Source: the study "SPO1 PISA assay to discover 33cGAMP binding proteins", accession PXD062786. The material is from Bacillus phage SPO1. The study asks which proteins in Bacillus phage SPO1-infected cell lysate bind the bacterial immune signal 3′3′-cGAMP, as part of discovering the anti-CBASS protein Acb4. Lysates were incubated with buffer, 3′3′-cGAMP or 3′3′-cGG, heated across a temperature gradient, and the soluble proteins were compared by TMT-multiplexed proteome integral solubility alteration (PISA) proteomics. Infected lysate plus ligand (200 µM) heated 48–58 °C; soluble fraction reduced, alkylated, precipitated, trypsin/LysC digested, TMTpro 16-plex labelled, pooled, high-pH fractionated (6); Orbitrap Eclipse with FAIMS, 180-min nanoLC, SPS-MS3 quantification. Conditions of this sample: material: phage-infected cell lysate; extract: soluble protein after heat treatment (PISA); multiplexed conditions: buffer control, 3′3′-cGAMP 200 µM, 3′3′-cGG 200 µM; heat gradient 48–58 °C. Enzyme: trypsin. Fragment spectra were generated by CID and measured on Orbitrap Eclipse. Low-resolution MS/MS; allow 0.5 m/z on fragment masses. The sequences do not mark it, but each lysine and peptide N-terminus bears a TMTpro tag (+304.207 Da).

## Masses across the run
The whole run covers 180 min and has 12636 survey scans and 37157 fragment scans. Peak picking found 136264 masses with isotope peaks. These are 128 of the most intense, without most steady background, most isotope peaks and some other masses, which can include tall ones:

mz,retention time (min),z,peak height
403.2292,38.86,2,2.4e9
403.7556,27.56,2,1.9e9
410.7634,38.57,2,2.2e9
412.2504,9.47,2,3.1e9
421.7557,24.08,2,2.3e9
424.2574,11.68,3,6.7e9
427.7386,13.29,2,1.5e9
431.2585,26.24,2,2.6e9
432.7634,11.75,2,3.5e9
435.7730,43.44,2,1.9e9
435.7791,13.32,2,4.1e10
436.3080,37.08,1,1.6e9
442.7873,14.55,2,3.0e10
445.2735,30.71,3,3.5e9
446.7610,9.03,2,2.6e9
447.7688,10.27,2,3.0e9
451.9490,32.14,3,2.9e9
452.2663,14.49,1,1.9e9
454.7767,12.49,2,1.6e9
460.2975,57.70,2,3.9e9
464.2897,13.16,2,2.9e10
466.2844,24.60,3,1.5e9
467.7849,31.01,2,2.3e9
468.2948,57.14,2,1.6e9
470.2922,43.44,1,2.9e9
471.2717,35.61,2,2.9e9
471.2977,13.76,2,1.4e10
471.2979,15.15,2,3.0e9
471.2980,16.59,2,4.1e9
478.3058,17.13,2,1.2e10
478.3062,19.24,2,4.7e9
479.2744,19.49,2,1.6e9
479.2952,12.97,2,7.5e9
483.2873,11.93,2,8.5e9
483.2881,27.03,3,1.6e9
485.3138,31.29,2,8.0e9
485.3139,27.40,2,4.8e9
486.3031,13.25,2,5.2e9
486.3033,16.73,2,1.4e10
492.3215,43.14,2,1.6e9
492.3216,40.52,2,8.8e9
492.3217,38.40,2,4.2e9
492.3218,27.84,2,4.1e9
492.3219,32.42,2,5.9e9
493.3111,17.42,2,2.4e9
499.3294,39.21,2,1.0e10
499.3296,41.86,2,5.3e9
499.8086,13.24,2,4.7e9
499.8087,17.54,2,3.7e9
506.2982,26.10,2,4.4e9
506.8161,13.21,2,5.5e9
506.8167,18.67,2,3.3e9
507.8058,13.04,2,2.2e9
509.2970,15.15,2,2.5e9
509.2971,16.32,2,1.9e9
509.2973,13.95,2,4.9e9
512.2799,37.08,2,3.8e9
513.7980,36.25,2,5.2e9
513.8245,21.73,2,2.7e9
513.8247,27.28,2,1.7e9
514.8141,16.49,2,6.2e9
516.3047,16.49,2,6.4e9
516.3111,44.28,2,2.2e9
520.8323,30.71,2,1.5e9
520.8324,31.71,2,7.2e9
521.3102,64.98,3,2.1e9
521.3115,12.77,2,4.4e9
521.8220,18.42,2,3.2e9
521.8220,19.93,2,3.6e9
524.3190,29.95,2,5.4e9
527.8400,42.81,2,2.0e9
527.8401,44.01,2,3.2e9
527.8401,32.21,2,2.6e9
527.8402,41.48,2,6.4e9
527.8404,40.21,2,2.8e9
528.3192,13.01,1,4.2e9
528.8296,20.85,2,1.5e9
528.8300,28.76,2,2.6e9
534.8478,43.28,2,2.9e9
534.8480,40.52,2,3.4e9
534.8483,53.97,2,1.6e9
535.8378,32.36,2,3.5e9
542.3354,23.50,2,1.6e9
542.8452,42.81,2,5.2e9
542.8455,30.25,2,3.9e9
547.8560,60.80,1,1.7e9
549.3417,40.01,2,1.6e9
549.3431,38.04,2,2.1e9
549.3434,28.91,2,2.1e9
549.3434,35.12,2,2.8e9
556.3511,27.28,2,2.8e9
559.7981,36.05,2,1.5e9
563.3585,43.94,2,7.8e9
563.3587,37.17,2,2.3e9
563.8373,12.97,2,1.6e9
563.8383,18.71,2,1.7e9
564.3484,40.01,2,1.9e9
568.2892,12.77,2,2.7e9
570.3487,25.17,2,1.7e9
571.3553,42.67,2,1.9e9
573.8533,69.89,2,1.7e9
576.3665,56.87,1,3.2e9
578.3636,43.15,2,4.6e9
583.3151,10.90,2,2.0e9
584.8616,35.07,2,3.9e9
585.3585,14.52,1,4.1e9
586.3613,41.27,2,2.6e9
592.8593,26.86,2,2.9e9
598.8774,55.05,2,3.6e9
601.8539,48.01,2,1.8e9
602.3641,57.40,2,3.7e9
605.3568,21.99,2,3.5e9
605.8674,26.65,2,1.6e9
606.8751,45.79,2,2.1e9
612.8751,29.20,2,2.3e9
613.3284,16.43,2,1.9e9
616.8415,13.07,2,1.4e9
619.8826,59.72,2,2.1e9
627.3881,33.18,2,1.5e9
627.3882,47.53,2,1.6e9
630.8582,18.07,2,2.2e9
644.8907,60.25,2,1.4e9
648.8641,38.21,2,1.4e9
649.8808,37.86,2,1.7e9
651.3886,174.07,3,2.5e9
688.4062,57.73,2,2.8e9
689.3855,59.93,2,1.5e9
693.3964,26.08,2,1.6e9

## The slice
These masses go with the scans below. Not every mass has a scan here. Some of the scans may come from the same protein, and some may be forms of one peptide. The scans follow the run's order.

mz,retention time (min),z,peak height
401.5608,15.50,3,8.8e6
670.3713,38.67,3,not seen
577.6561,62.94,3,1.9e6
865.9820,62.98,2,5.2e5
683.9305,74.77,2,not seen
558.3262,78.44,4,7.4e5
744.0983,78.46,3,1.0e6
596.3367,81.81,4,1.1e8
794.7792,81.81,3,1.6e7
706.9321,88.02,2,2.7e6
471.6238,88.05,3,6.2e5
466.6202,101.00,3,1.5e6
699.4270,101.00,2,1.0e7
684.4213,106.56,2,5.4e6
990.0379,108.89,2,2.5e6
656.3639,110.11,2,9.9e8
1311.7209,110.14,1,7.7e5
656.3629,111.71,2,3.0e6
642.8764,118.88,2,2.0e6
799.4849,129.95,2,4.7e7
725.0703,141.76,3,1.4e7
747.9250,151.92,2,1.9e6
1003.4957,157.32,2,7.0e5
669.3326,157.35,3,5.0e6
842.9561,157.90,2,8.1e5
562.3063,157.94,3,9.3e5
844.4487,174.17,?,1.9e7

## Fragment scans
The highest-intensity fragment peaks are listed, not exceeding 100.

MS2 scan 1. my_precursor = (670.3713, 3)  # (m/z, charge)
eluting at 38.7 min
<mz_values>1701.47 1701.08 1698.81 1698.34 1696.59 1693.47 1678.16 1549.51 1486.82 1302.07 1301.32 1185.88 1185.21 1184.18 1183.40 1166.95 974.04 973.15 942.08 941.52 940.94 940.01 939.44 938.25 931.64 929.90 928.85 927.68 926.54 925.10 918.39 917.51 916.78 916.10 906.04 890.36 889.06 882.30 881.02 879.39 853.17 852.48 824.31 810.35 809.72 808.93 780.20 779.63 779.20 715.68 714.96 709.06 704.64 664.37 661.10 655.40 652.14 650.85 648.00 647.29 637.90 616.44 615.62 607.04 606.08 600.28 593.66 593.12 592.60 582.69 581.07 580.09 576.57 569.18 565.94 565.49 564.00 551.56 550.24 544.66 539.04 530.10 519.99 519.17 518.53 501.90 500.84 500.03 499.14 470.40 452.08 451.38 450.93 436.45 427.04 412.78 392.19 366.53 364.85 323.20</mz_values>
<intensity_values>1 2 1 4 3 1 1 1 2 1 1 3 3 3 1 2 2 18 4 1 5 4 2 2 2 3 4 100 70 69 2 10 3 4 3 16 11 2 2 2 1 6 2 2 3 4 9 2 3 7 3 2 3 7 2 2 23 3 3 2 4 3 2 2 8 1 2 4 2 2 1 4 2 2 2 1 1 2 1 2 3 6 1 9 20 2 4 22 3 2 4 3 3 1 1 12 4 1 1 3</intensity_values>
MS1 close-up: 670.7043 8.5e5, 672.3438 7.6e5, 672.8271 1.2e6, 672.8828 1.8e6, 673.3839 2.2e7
Peptide candidates:
1. SKPDM[Dioxidation]TEEK (low)
Interpreted peaks: y1 (451.38) | b1 (392.19) | b2 2+ (412.78) | b4 2+ (518.53) | b6 2+ (650.85) | b7 2+ (715.68) | b8 2+ (780.20)

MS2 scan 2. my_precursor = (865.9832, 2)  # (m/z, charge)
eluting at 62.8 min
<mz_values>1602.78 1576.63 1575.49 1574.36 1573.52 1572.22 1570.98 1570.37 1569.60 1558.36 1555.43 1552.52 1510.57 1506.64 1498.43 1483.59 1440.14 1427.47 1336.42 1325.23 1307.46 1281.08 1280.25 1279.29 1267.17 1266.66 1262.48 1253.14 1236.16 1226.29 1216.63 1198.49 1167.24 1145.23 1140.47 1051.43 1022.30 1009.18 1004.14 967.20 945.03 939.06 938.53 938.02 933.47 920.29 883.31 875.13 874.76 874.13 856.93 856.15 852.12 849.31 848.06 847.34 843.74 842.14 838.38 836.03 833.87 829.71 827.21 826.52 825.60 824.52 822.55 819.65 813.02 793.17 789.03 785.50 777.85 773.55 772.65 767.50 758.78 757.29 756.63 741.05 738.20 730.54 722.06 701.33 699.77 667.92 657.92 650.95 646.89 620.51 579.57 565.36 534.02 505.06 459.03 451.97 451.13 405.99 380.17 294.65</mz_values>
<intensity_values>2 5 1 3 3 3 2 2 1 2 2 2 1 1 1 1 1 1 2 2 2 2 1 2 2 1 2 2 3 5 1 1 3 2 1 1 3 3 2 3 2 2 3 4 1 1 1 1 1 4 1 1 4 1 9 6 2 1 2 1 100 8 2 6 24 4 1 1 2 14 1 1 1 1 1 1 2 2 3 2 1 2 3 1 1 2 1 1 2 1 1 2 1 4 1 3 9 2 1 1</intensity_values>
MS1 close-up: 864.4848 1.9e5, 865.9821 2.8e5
Peptide candidates:
1. TVGM[Oxidation]GGDAGTIK (high)
Interpreted peaks: y1 (451.13) | y4 (722.06) | y5 (793.17) | y8 (1022.30) | y10 (1226.29) | b1 (405.99) | b2 (505.06) | b7 (938.02) | b8 (1009.18) | b10 (1167.24) | y1 isotope (451.97)

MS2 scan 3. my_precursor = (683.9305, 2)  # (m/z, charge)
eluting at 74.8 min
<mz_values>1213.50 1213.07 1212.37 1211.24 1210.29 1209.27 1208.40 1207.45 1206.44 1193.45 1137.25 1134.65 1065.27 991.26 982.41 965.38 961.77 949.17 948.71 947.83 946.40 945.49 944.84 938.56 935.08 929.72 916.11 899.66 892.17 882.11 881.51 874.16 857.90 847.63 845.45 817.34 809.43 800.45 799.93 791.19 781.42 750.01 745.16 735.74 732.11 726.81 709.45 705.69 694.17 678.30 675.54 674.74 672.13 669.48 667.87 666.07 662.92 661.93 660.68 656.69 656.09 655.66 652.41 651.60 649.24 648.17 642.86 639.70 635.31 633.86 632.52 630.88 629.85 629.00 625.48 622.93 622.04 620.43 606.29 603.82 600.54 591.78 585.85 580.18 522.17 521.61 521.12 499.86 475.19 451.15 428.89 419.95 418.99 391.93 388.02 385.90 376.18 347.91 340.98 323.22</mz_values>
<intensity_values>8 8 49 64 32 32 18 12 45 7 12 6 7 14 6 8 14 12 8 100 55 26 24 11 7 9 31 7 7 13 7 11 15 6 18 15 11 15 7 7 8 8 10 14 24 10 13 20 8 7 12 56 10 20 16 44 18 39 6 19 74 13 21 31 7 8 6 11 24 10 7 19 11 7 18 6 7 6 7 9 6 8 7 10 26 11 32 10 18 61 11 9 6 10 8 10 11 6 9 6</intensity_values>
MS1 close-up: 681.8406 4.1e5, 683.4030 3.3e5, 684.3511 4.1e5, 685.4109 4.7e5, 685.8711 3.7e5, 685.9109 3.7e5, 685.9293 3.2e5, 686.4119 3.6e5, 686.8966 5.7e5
Peptide candidates:
1. AVEQIAK (very low)
Interpreted peaks: y1 (451.15) | y2 (522.17) | y3 (635.31) | b1 (376.18) | b2 (475.19) | b5 (845.45) | a5 (817.34) | precursor-H2O 2+ (674.74)

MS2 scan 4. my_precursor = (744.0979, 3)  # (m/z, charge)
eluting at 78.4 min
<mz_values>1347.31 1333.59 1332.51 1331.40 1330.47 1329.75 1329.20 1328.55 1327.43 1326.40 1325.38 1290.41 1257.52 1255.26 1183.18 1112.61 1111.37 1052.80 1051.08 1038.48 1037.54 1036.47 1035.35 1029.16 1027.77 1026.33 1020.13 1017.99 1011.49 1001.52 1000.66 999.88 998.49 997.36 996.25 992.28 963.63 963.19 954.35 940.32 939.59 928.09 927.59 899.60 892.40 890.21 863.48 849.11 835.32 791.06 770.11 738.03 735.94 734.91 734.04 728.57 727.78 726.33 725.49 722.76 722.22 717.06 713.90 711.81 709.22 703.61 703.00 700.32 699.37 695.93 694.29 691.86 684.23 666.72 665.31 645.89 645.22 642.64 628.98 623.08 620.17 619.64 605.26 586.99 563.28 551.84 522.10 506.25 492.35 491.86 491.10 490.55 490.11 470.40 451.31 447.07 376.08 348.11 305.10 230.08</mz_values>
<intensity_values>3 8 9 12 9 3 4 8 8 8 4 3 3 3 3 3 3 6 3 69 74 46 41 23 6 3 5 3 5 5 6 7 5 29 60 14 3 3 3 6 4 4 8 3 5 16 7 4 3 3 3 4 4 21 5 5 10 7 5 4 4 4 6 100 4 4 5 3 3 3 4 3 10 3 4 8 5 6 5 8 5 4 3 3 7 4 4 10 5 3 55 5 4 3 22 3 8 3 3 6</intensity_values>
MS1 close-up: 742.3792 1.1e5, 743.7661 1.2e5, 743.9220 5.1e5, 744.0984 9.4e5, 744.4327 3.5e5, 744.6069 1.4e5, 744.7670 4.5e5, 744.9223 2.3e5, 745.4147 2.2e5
Peptide candidates:
1. AASAEEELNAGKK (high)
Interpreted peaks: y1 (451.31) | y7 2+ (684.23) | b4 (605.26) | b6 (863.48) | b7 (992.28) | b12 2+ (890.21) | a3 or y4 2+ (506.25)

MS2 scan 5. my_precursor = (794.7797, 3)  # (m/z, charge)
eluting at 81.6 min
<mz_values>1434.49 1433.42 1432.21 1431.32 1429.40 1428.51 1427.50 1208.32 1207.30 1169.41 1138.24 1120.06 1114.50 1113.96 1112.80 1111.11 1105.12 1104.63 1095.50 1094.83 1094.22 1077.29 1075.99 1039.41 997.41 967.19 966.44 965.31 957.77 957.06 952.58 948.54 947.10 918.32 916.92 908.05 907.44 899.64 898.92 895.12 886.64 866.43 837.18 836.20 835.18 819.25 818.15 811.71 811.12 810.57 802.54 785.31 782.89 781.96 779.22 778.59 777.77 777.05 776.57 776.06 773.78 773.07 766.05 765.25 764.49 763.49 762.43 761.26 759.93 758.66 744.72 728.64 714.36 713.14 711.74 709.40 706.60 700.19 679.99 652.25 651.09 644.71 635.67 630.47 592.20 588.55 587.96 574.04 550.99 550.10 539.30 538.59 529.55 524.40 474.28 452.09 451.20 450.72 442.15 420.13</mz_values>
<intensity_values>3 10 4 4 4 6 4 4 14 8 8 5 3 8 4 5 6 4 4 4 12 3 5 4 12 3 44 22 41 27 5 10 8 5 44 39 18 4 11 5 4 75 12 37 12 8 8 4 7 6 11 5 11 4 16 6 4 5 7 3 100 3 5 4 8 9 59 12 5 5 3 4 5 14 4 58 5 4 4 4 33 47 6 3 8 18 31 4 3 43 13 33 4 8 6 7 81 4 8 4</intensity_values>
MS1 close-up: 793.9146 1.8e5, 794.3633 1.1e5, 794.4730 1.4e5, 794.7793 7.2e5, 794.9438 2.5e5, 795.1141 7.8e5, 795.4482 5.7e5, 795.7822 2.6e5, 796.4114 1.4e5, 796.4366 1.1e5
Peptide candidates:
1. HIGTPHEVLEEGQTVK (very high)
Interpreted peaks: y1 (451.20) | y2 (550.10) | y3 (651.09) | y4 (779.22) | y5 (836.20) | y6 (965.31) | y7 (1094.22) | y8 (1207.30) | y12 2+ (835.18) | b1 (442.15) | b4 (713.14) | b7 2+ (538.59) | b8 2+ (587.96) | b10 2+ (709.40) | b11 2+ (773.78) | b12 2+ (802.54) | b13 2+ (866.43) | b14 2+ (916.92) | b15 2+ (966.44) | y4-H2O (761.26) | b9 2+ or b15 3+ (644.71) | b6 or y6-H2O (947.10) | y1 isotope (452.09) | y2 isotope (550.99) | y3 isotope (652.25) | y5 isotope (837.18) | y8 isotope (1208.32)

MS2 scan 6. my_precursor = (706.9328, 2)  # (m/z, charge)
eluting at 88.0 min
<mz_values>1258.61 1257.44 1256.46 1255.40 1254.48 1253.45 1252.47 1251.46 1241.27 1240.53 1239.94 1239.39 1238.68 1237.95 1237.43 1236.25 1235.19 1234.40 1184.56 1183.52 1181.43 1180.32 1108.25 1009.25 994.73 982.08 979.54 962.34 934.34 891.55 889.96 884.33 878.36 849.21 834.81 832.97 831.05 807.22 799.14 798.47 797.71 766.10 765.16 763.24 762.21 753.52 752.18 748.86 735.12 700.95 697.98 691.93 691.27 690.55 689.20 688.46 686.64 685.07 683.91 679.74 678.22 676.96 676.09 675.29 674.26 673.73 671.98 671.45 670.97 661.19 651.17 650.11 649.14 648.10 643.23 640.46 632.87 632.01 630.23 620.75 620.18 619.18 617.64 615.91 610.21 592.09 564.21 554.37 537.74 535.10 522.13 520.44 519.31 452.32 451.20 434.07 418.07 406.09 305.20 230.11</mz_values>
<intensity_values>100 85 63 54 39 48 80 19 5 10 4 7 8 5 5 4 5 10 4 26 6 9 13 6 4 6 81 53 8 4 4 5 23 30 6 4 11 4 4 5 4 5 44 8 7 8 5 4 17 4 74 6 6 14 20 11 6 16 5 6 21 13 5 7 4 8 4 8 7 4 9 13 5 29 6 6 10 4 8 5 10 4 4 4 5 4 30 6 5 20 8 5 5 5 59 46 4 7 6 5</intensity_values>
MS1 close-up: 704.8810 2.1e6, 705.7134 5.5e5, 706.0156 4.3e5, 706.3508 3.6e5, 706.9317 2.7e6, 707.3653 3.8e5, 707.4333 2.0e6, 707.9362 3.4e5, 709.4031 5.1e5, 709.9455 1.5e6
Peptide candidates:
1. ETLSNLK (very high)
Interpreted peaks: y1 (451.20) | y2 (564.21) | y3 (678.22) | y4 (765.16) | y5 (878.36) | y6 (979.54) | b1 (434.07) | b2 (535.10) | b3 (648.10) | b4 (735.12) | b5 (849.21) | b6 (962.34) | y3-NH3 (661.19) | b3-H2O (630.23) | a1 (406.09) | a3 (620.18) | a6 (934.34) | precursor-H2O 2+ (697.98) | y1 isotope (452.32) | b3 isotope (649.14) | y4 isotope (766.10)

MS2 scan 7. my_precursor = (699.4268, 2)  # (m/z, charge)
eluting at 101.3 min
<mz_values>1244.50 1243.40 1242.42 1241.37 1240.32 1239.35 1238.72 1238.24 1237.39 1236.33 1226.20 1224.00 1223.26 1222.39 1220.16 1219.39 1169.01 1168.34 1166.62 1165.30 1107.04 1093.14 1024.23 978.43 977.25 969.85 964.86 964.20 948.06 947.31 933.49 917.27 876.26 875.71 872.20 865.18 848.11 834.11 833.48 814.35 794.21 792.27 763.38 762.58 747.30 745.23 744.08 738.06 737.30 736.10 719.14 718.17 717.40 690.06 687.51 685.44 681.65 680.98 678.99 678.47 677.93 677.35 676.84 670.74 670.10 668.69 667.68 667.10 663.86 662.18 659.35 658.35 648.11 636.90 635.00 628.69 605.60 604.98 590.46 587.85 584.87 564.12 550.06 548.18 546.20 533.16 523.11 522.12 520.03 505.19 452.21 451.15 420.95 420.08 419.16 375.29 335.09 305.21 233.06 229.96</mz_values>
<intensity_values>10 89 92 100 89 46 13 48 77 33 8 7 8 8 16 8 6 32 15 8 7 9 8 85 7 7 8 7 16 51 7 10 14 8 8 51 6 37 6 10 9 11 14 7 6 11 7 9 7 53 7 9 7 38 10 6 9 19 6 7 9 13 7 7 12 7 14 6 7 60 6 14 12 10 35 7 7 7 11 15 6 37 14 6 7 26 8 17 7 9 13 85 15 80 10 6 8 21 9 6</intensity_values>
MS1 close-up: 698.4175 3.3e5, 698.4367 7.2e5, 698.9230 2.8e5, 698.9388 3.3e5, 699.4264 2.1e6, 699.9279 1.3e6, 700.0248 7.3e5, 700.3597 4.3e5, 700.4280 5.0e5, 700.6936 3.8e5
Peptide candidates:
1. DIETALK (very high)
Interpreted peaks: y1 (451.15) | y2 (564.12) | y3 (635.00) | y4 (736.10) | y5 (865.18) | y6 (978.43) | b1 (420.08) | b2 (533.16) | b3 (662.18) | b4 (763.38) | b5 (834.11) | b6 (947.31) | y2-H2O (546.20) | y4-H2O (718.17) | b4-H2O (745.23) | a2 (505.19) | precursor-H2O 2+ (690.06) | b1 isotope (420.95) | y1 isotope (452.21) | y4 isotope (737.30)

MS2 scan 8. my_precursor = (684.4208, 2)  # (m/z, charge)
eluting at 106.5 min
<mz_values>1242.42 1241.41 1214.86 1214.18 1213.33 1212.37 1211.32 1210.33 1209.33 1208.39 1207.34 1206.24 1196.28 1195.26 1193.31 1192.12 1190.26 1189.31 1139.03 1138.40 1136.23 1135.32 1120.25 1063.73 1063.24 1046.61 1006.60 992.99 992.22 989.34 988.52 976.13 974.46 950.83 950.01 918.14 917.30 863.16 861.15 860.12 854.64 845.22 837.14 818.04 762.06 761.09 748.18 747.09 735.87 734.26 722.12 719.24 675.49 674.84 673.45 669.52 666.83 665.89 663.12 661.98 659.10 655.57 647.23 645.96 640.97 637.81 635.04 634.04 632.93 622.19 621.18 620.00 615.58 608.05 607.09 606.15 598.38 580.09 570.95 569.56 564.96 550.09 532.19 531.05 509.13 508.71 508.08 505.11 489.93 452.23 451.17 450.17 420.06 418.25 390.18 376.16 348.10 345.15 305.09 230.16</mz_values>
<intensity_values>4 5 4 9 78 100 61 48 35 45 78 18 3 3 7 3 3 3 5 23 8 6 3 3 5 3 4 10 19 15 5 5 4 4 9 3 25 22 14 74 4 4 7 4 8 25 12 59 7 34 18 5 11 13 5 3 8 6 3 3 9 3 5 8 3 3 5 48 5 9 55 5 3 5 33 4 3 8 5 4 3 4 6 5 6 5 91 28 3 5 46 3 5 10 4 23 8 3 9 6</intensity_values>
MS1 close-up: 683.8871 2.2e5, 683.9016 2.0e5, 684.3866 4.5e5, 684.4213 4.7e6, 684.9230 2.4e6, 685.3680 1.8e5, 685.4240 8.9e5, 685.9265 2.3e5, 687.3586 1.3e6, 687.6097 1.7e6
Peptide candidates:
1. AEELLGK (very high)
Interpreted peaks: y1 (451.17) | y2 (508.08) | y3 (621.18) | y4 (734.26) | y5 (863.16) | y6 (992.22) | b1 (376.16) | b2 (505.11) | b3 (634.04) | b4 (747.09) | b5 (860.12) | b6 (917.30) | y5-H2O (845.22) | a1 (348.10) | a3 (606.15) | precursor-H2O 2+ (675.49) | y1 isotope (452.23) | y3 isotope (622.19) | b3 isotope (635.04) | b4 isotope (748.18) | b5 isotope (861.15) | b6 isotope (918.14)

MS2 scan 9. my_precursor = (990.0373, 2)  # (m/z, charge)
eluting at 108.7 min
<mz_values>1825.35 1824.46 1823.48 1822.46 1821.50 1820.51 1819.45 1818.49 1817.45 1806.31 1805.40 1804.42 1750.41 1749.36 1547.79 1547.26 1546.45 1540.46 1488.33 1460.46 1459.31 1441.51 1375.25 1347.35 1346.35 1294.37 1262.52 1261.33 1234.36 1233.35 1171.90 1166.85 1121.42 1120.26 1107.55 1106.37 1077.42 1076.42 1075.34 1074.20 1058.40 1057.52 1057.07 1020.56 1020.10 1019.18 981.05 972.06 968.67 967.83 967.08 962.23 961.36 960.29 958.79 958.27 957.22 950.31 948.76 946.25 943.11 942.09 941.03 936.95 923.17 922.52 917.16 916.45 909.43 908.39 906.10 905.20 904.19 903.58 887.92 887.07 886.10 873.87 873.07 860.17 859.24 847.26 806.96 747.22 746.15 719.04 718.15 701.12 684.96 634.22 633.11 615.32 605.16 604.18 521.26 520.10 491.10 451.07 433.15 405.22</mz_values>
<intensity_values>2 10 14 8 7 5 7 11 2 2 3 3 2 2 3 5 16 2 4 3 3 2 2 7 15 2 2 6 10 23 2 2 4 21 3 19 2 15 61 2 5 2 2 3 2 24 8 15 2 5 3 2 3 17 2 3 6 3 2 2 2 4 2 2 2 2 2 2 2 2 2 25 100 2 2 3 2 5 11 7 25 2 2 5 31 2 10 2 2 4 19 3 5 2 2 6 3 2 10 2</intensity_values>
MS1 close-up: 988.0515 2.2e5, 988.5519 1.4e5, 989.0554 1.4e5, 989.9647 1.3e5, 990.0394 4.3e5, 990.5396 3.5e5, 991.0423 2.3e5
Peptide candidates:
1. QSLILTN[Deamidated]GENLSTGAR (very high)
Interpreted peaks: y5 (491.10) | y6 (604.18) | y7 (718.15) | y8 (847.26) | y9 (904.19) | y10 (1019.18) | y11 (1120.26) | y12 (1233.35) | y13 (1346.35) | y15 (1546.45) | b1 (433.15) | b2 (520.10) | b3 (633.11) | b4 (746.15) | b5 (859.24) | b6 (960.29) | b7 (1075.34) | b9 (1261.33) | y7-NH3 (701.12) | y9-H2O (886.10) | y9-NH3 (887.07) | y14-H2O (1441.51) | b7-NH3 (1058.40) | a3 (605.16) | b2 isotope (521.26) | b3 isotope (634.22) | y7 isotope (719.04) | b4 isotope (747.22) | b5 isotope (860.17) | y9-NH3 isotope (887.92) | y9 isotope (905.20) | b6 isotope (961.36) | y10 isotope (1020.10) | b7 isotope (1076.42) | y11 isotope (1121.42) | y12 isotope (1234.36) | b9 isotope (1262.52) | y13 isotope (1347.35) | y15 isotope (1547.26)

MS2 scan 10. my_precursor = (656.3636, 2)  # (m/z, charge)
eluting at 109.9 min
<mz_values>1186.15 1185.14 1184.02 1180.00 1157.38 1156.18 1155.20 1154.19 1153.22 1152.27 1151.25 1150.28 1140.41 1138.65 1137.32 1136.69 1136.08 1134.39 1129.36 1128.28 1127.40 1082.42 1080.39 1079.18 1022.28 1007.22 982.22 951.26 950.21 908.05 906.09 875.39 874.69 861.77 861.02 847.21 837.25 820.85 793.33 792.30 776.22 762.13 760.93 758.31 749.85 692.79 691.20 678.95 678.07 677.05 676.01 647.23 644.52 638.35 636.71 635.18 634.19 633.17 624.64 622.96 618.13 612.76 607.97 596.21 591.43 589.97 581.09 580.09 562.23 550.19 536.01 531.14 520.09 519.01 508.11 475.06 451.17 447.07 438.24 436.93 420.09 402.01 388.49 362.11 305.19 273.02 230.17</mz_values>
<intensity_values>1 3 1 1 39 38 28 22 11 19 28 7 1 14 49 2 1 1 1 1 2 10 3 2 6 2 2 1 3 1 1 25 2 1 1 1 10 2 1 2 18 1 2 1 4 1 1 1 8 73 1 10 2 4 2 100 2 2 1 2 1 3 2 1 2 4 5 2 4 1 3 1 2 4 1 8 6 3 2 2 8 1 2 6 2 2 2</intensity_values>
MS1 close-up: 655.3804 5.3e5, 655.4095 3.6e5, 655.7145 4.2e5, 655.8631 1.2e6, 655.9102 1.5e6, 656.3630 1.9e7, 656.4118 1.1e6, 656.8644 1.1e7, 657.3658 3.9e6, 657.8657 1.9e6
Peptide candidates:
1. GISDVVFDR (very high)
Interpreted peaks: y3 (436.93) | y4 (536.01) | y5 (635.18) | y7 (837.25) | y8 (950.21) | b1 (362.11) | b2 (475.06) | b3 (562.23) | b4 (677.05) | b5 (776.22) | b6 (875.39) | b7 (1022.28) | b8 (1137.32) | y3-NH3 (420.09) | y4-NH3 (519.01) | a2 (447.07) | precursor-H2O 2+ (647.23) | y4-NH3 isotope (520.09) | b4 isotope (678.07) | y8 isotope (951.26)

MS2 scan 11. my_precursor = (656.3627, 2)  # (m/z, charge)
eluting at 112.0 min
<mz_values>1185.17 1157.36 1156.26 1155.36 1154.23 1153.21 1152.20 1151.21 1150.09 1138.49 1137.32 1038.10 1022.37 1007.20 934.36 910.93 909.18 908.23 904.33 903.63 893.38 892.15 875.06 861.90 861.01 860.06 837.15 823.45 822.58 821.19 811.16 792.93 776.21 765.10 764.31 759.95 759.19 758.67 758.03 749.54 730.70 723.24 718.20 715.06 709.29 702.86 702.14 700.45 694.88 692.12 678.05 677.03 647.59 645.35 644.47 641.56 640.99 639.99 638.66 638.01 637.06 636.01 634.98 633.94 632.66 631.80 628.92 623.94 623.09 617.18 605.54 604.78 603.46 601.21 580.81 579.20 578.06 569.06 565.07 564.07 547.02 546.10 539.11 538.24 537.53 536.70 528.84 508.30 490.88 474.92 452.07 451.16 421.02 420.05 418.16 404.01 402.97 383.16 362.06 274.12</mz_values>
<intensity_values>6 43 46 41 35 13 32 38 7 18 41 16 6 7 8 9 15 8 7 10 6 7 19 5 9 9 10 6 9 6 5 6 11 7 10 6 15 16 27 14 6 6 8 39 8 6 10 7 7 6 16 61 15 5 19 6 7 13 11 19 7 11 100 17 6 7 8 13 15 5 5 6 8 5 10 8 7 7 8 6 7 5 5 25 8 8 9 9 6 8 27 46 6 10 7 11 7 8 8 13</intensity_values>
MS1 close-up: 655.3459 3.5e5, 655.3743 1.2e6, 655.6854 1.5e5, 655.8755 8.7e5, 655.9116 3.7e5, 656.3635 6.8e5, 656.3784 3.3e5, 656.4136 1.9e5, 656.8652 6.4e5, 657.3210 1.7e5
The same precursor as scan 10, but 2 min later. The peaks in common include scan 10's b2, b4, b5, b6, b7, b8, y5 and y7.
Peptide candidates:
1. GISDVVFDR (high)
Interpreted peaks: y5 (634.98) | y7 (837.15) | b1 (362.06) | b2 (474.92) | b4 (677.03) | b5 (776.21) | b6 (875.06) | b7 (1022.37) | b8 (1137.32) | y5-H2O (617.18) | b5-H2O (758.03) | y5 isotope (636.01) | b4 isotope (678.05) | b8 isotope (1138.49)

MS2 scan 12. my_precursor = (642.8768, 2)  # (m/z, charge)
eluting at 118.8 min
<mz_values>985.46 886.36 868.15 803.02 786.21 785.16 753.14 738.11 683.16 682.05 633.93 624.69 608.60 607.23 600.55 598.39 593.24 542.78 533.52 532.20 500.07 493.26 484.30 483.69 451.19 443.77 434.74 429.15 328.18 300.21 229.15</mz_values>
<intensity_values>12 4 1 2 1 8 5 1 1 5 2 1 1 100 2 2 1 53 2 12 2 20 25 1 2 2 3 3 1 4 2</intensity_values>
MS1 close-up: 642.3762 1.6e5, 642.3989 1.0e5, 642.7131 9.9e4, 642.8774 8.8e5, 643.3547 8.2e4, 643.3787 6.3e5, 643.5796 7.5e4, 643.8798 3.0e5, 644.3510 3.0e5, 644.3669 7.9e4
Peptide candidates: no confident match

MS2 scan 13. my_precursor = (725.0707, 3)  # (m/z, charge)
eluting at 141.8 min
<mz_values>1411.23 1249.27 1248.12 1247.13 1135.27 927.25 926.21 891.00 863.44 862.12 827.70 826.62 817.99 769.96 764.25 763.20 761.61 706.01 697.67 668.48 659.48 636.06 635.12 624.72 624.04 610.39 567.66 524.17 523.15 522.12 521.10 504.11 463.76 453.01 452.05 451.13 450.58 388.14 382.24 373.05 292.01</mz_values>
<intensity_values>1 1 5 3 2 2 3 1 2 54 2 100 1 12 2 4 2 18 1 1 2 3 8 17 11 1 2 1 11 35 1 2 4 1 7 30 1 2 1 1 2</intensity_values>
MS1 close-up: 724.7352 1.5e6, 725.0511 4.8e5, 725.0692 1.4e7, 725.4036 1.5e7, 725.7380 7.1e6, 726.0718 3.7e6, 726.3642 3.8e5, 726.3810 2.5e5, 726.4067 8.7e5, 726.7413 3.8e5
Peptide candidates:
1. LAGTDEENIYQLAK (very high)
Interpreted peaks: y1 (451.13) | y2 (522.12) | y3 (635.12) | y4 (763.20) | y5 (926.21) | y5 2+ (463.76) | b8 2+ (567.66) | b9 2+ (624.72) | b11 2+ (769.96) | b12 2+ (826.62) | b13 2+ (862.12) | y2-H2O (504.11) | b10 2+ or y9 2+ (706.01) | y1 isotope (452.05) | y2 isotope (523.15) | y3 isotope (636.06) | y4 isotope (764.25) | y5 isotope (927.25)

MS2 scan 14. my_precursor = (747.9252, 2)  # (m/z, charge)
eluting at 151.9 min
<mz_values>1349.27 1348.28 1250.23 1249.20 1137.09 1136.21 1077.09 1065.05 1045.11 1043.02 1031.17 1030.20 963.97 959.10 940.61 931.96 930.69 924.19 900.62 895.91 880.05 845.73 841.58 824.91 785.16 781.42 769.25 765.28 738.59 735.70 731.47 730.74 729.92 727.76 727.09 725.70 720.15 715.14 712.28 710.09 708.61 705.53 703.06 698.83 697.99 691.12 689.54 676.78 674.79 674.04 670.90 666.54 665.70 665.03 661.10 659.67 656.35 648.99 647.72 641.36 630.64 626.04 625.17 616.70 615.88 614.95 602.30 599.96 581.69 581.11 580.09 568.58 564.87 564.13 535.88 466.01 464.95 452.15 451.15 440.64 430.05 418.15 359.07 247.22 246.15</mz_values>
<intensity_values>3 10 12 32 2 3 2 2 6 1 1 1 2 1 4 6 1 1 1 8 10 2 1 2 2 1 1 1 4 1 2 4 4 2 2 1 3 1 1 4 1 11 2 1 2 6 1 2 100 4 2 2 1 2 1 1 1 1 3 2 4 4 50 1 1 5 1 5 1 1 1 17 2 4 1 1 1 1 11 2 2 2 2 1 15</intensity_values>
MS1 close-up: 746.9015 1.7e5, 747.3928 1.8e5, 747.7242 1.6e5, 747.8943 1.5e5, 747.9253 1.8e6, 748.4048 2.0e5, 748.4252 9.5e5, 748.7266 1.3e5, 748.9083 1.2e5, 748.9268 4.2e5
Peptide candidates: no confident match

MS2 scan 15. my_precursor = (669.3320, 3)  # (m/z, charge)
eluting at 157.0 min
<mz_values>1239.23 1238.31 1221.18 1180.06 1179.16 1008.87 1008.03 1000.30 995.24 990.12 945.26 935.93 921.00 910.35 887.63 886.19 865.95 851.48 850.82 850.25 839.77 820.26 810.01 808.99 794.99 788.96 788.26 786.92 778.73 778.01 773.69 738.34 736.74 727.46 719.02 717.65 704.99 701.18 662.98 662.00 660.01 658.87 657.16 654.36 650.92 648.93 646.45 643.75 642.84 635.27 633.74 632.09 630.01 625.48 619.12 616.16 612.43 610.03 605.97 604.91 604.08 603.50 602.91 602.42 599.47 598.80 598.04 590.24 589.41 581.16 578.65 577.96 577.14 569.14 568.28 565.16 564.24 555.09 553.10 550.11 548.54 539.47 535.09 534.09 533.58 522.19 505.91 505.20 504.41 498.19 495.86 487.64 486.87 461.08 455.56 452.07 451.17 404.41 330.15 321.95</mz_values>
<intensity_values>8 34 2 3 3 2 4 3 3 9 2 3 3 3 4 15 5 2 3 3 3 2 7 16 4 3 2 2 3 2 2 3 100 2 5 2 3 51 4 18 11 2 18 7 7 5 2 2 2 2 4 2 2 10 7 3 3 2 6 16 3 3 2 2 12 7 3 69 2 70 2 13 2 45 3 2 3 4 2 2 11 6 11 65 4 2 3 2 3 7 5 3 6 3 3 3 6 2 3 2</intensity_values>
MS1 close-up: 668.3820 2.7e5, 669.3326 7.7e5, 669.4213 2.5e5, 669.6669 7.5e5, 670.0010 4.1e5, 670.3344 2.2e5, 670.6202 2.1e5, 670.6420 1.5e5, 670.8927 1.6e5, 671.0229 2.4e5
Peptide candidates:
1. VTDVFETTFGAPDM[Oxidation]R (very high)
Interpreted peaks: y2 (321.95) | y4 (534.09) | y5 (604.91) | y6 (662.00) | y7 (808.99) | b4 (719.02) | b6 (995.24) | b7 2+ (548.54) | b8 2+ (599.47) | b10 2+ (701.18) | b11 2+ (736.74) | b8-H2O 2+ (590.24) | y4 isotope (535.09) | y5 isotope (605.97) | y6 isotope (662.98) | y7 isotope (810.01)

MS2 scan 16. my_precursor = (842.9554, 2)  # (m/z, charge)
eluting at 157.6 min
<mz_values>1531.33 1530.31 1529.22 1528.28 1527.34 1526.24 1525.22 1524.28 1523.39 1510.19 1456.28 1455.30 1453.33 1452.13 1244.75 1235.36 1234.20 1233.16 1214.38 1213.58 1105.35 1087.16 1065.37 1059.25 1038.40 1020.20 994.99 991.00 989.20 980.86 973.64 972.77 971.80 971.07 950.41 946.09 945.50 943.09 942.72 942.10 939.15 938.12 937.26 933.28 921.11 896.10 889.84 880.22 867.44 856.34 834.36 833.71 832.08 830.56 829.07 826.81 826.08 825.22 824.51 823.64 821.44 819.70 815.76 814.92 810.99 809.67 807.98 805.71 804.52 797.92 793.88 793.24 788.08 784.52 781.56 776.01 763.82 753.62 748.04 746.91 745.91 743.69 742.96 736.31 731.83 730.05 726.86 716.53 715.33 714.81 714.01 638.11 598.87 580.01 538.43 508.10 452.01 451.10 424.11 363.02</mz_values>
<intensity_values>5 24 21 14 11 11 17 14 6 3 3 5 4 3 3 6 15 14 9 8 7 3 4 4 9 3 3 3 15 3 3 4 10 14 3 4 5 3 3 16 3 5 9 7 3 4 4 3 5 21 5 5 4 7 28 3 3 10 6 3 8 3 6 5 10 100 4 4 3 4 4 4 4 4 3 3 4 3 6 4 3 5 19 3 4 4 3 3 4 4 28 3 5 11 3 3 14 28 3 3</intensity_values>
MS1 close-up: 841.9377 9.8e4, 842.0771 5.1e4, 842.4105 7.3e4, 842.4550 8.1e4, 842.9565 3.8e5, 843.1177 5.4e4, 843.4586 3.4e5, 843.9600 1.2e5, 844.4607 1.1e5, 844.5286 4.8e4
Peptide candidates:
1. FFDDIYEK (very high)
Interpreted peaks: y1 (451.10) | y2 (580.01) | y3 (742.96) | y4 (856.34) | y5 (971.07) | y7 (1233.16) | b2 (598.87) | b3 (714.01) | b4 (829.07) | b5 (942.10) | b6 (1105.35) | b7 (1234.20) | b4-H2O (810.99) | b6-H2O (1087.16) | b3 isotope (714.81) | b7 isotope (1235.36)

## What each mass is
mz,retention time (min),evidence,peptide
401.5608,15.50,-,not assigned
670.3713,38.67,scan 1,SKPDM[Dioxidation]TEEK (only a guess)
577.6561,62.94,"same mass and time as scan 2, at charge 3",TVGM[Oxidation]GGDAGTIK
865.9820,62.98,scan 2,TVGM[Oxidation]GGDAGTIK
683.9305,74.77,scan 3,AVEQIAK (only a guess)
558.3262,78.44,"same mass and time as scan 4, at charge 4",AASAEEELNAGKK
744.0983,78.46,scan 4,AASAEEELNAGKK
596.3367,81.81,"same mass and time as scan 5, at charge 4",HIGTPHEVLEEGQTVK
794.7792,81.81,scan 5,HIGTPHEVLEEGQTVK
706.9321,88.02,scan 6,ETLSNLK
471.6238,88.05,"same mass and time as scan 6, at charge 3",ETLSNLK
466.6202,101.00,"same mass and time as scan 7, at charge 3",DIETALK
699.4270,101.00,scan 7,DIETALK
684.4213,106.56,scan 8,AEELLGK
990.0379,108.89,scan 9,QSLILTN[Deamidated]GENLSTGAR
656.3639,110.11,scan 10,GISDVVFDR
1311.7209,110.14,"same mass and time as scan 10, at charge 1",GISDVVFDR
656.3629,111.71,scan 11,GISDVVFDR
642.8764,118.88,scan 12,not assigned
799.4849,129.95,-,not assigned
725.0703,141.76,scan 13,LAGTDEENIYQLAK
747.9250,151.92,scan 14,not assigned
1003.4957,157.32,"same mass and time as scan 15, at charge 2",VTDVFETTFGAPDM[Oxidation]R
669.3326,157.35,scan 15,VTDVFETTFGAPDM[Oxidation]R
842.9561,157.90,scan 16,FFDDIYEK
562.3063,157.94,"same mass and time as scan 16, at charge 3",FFDDIYEK
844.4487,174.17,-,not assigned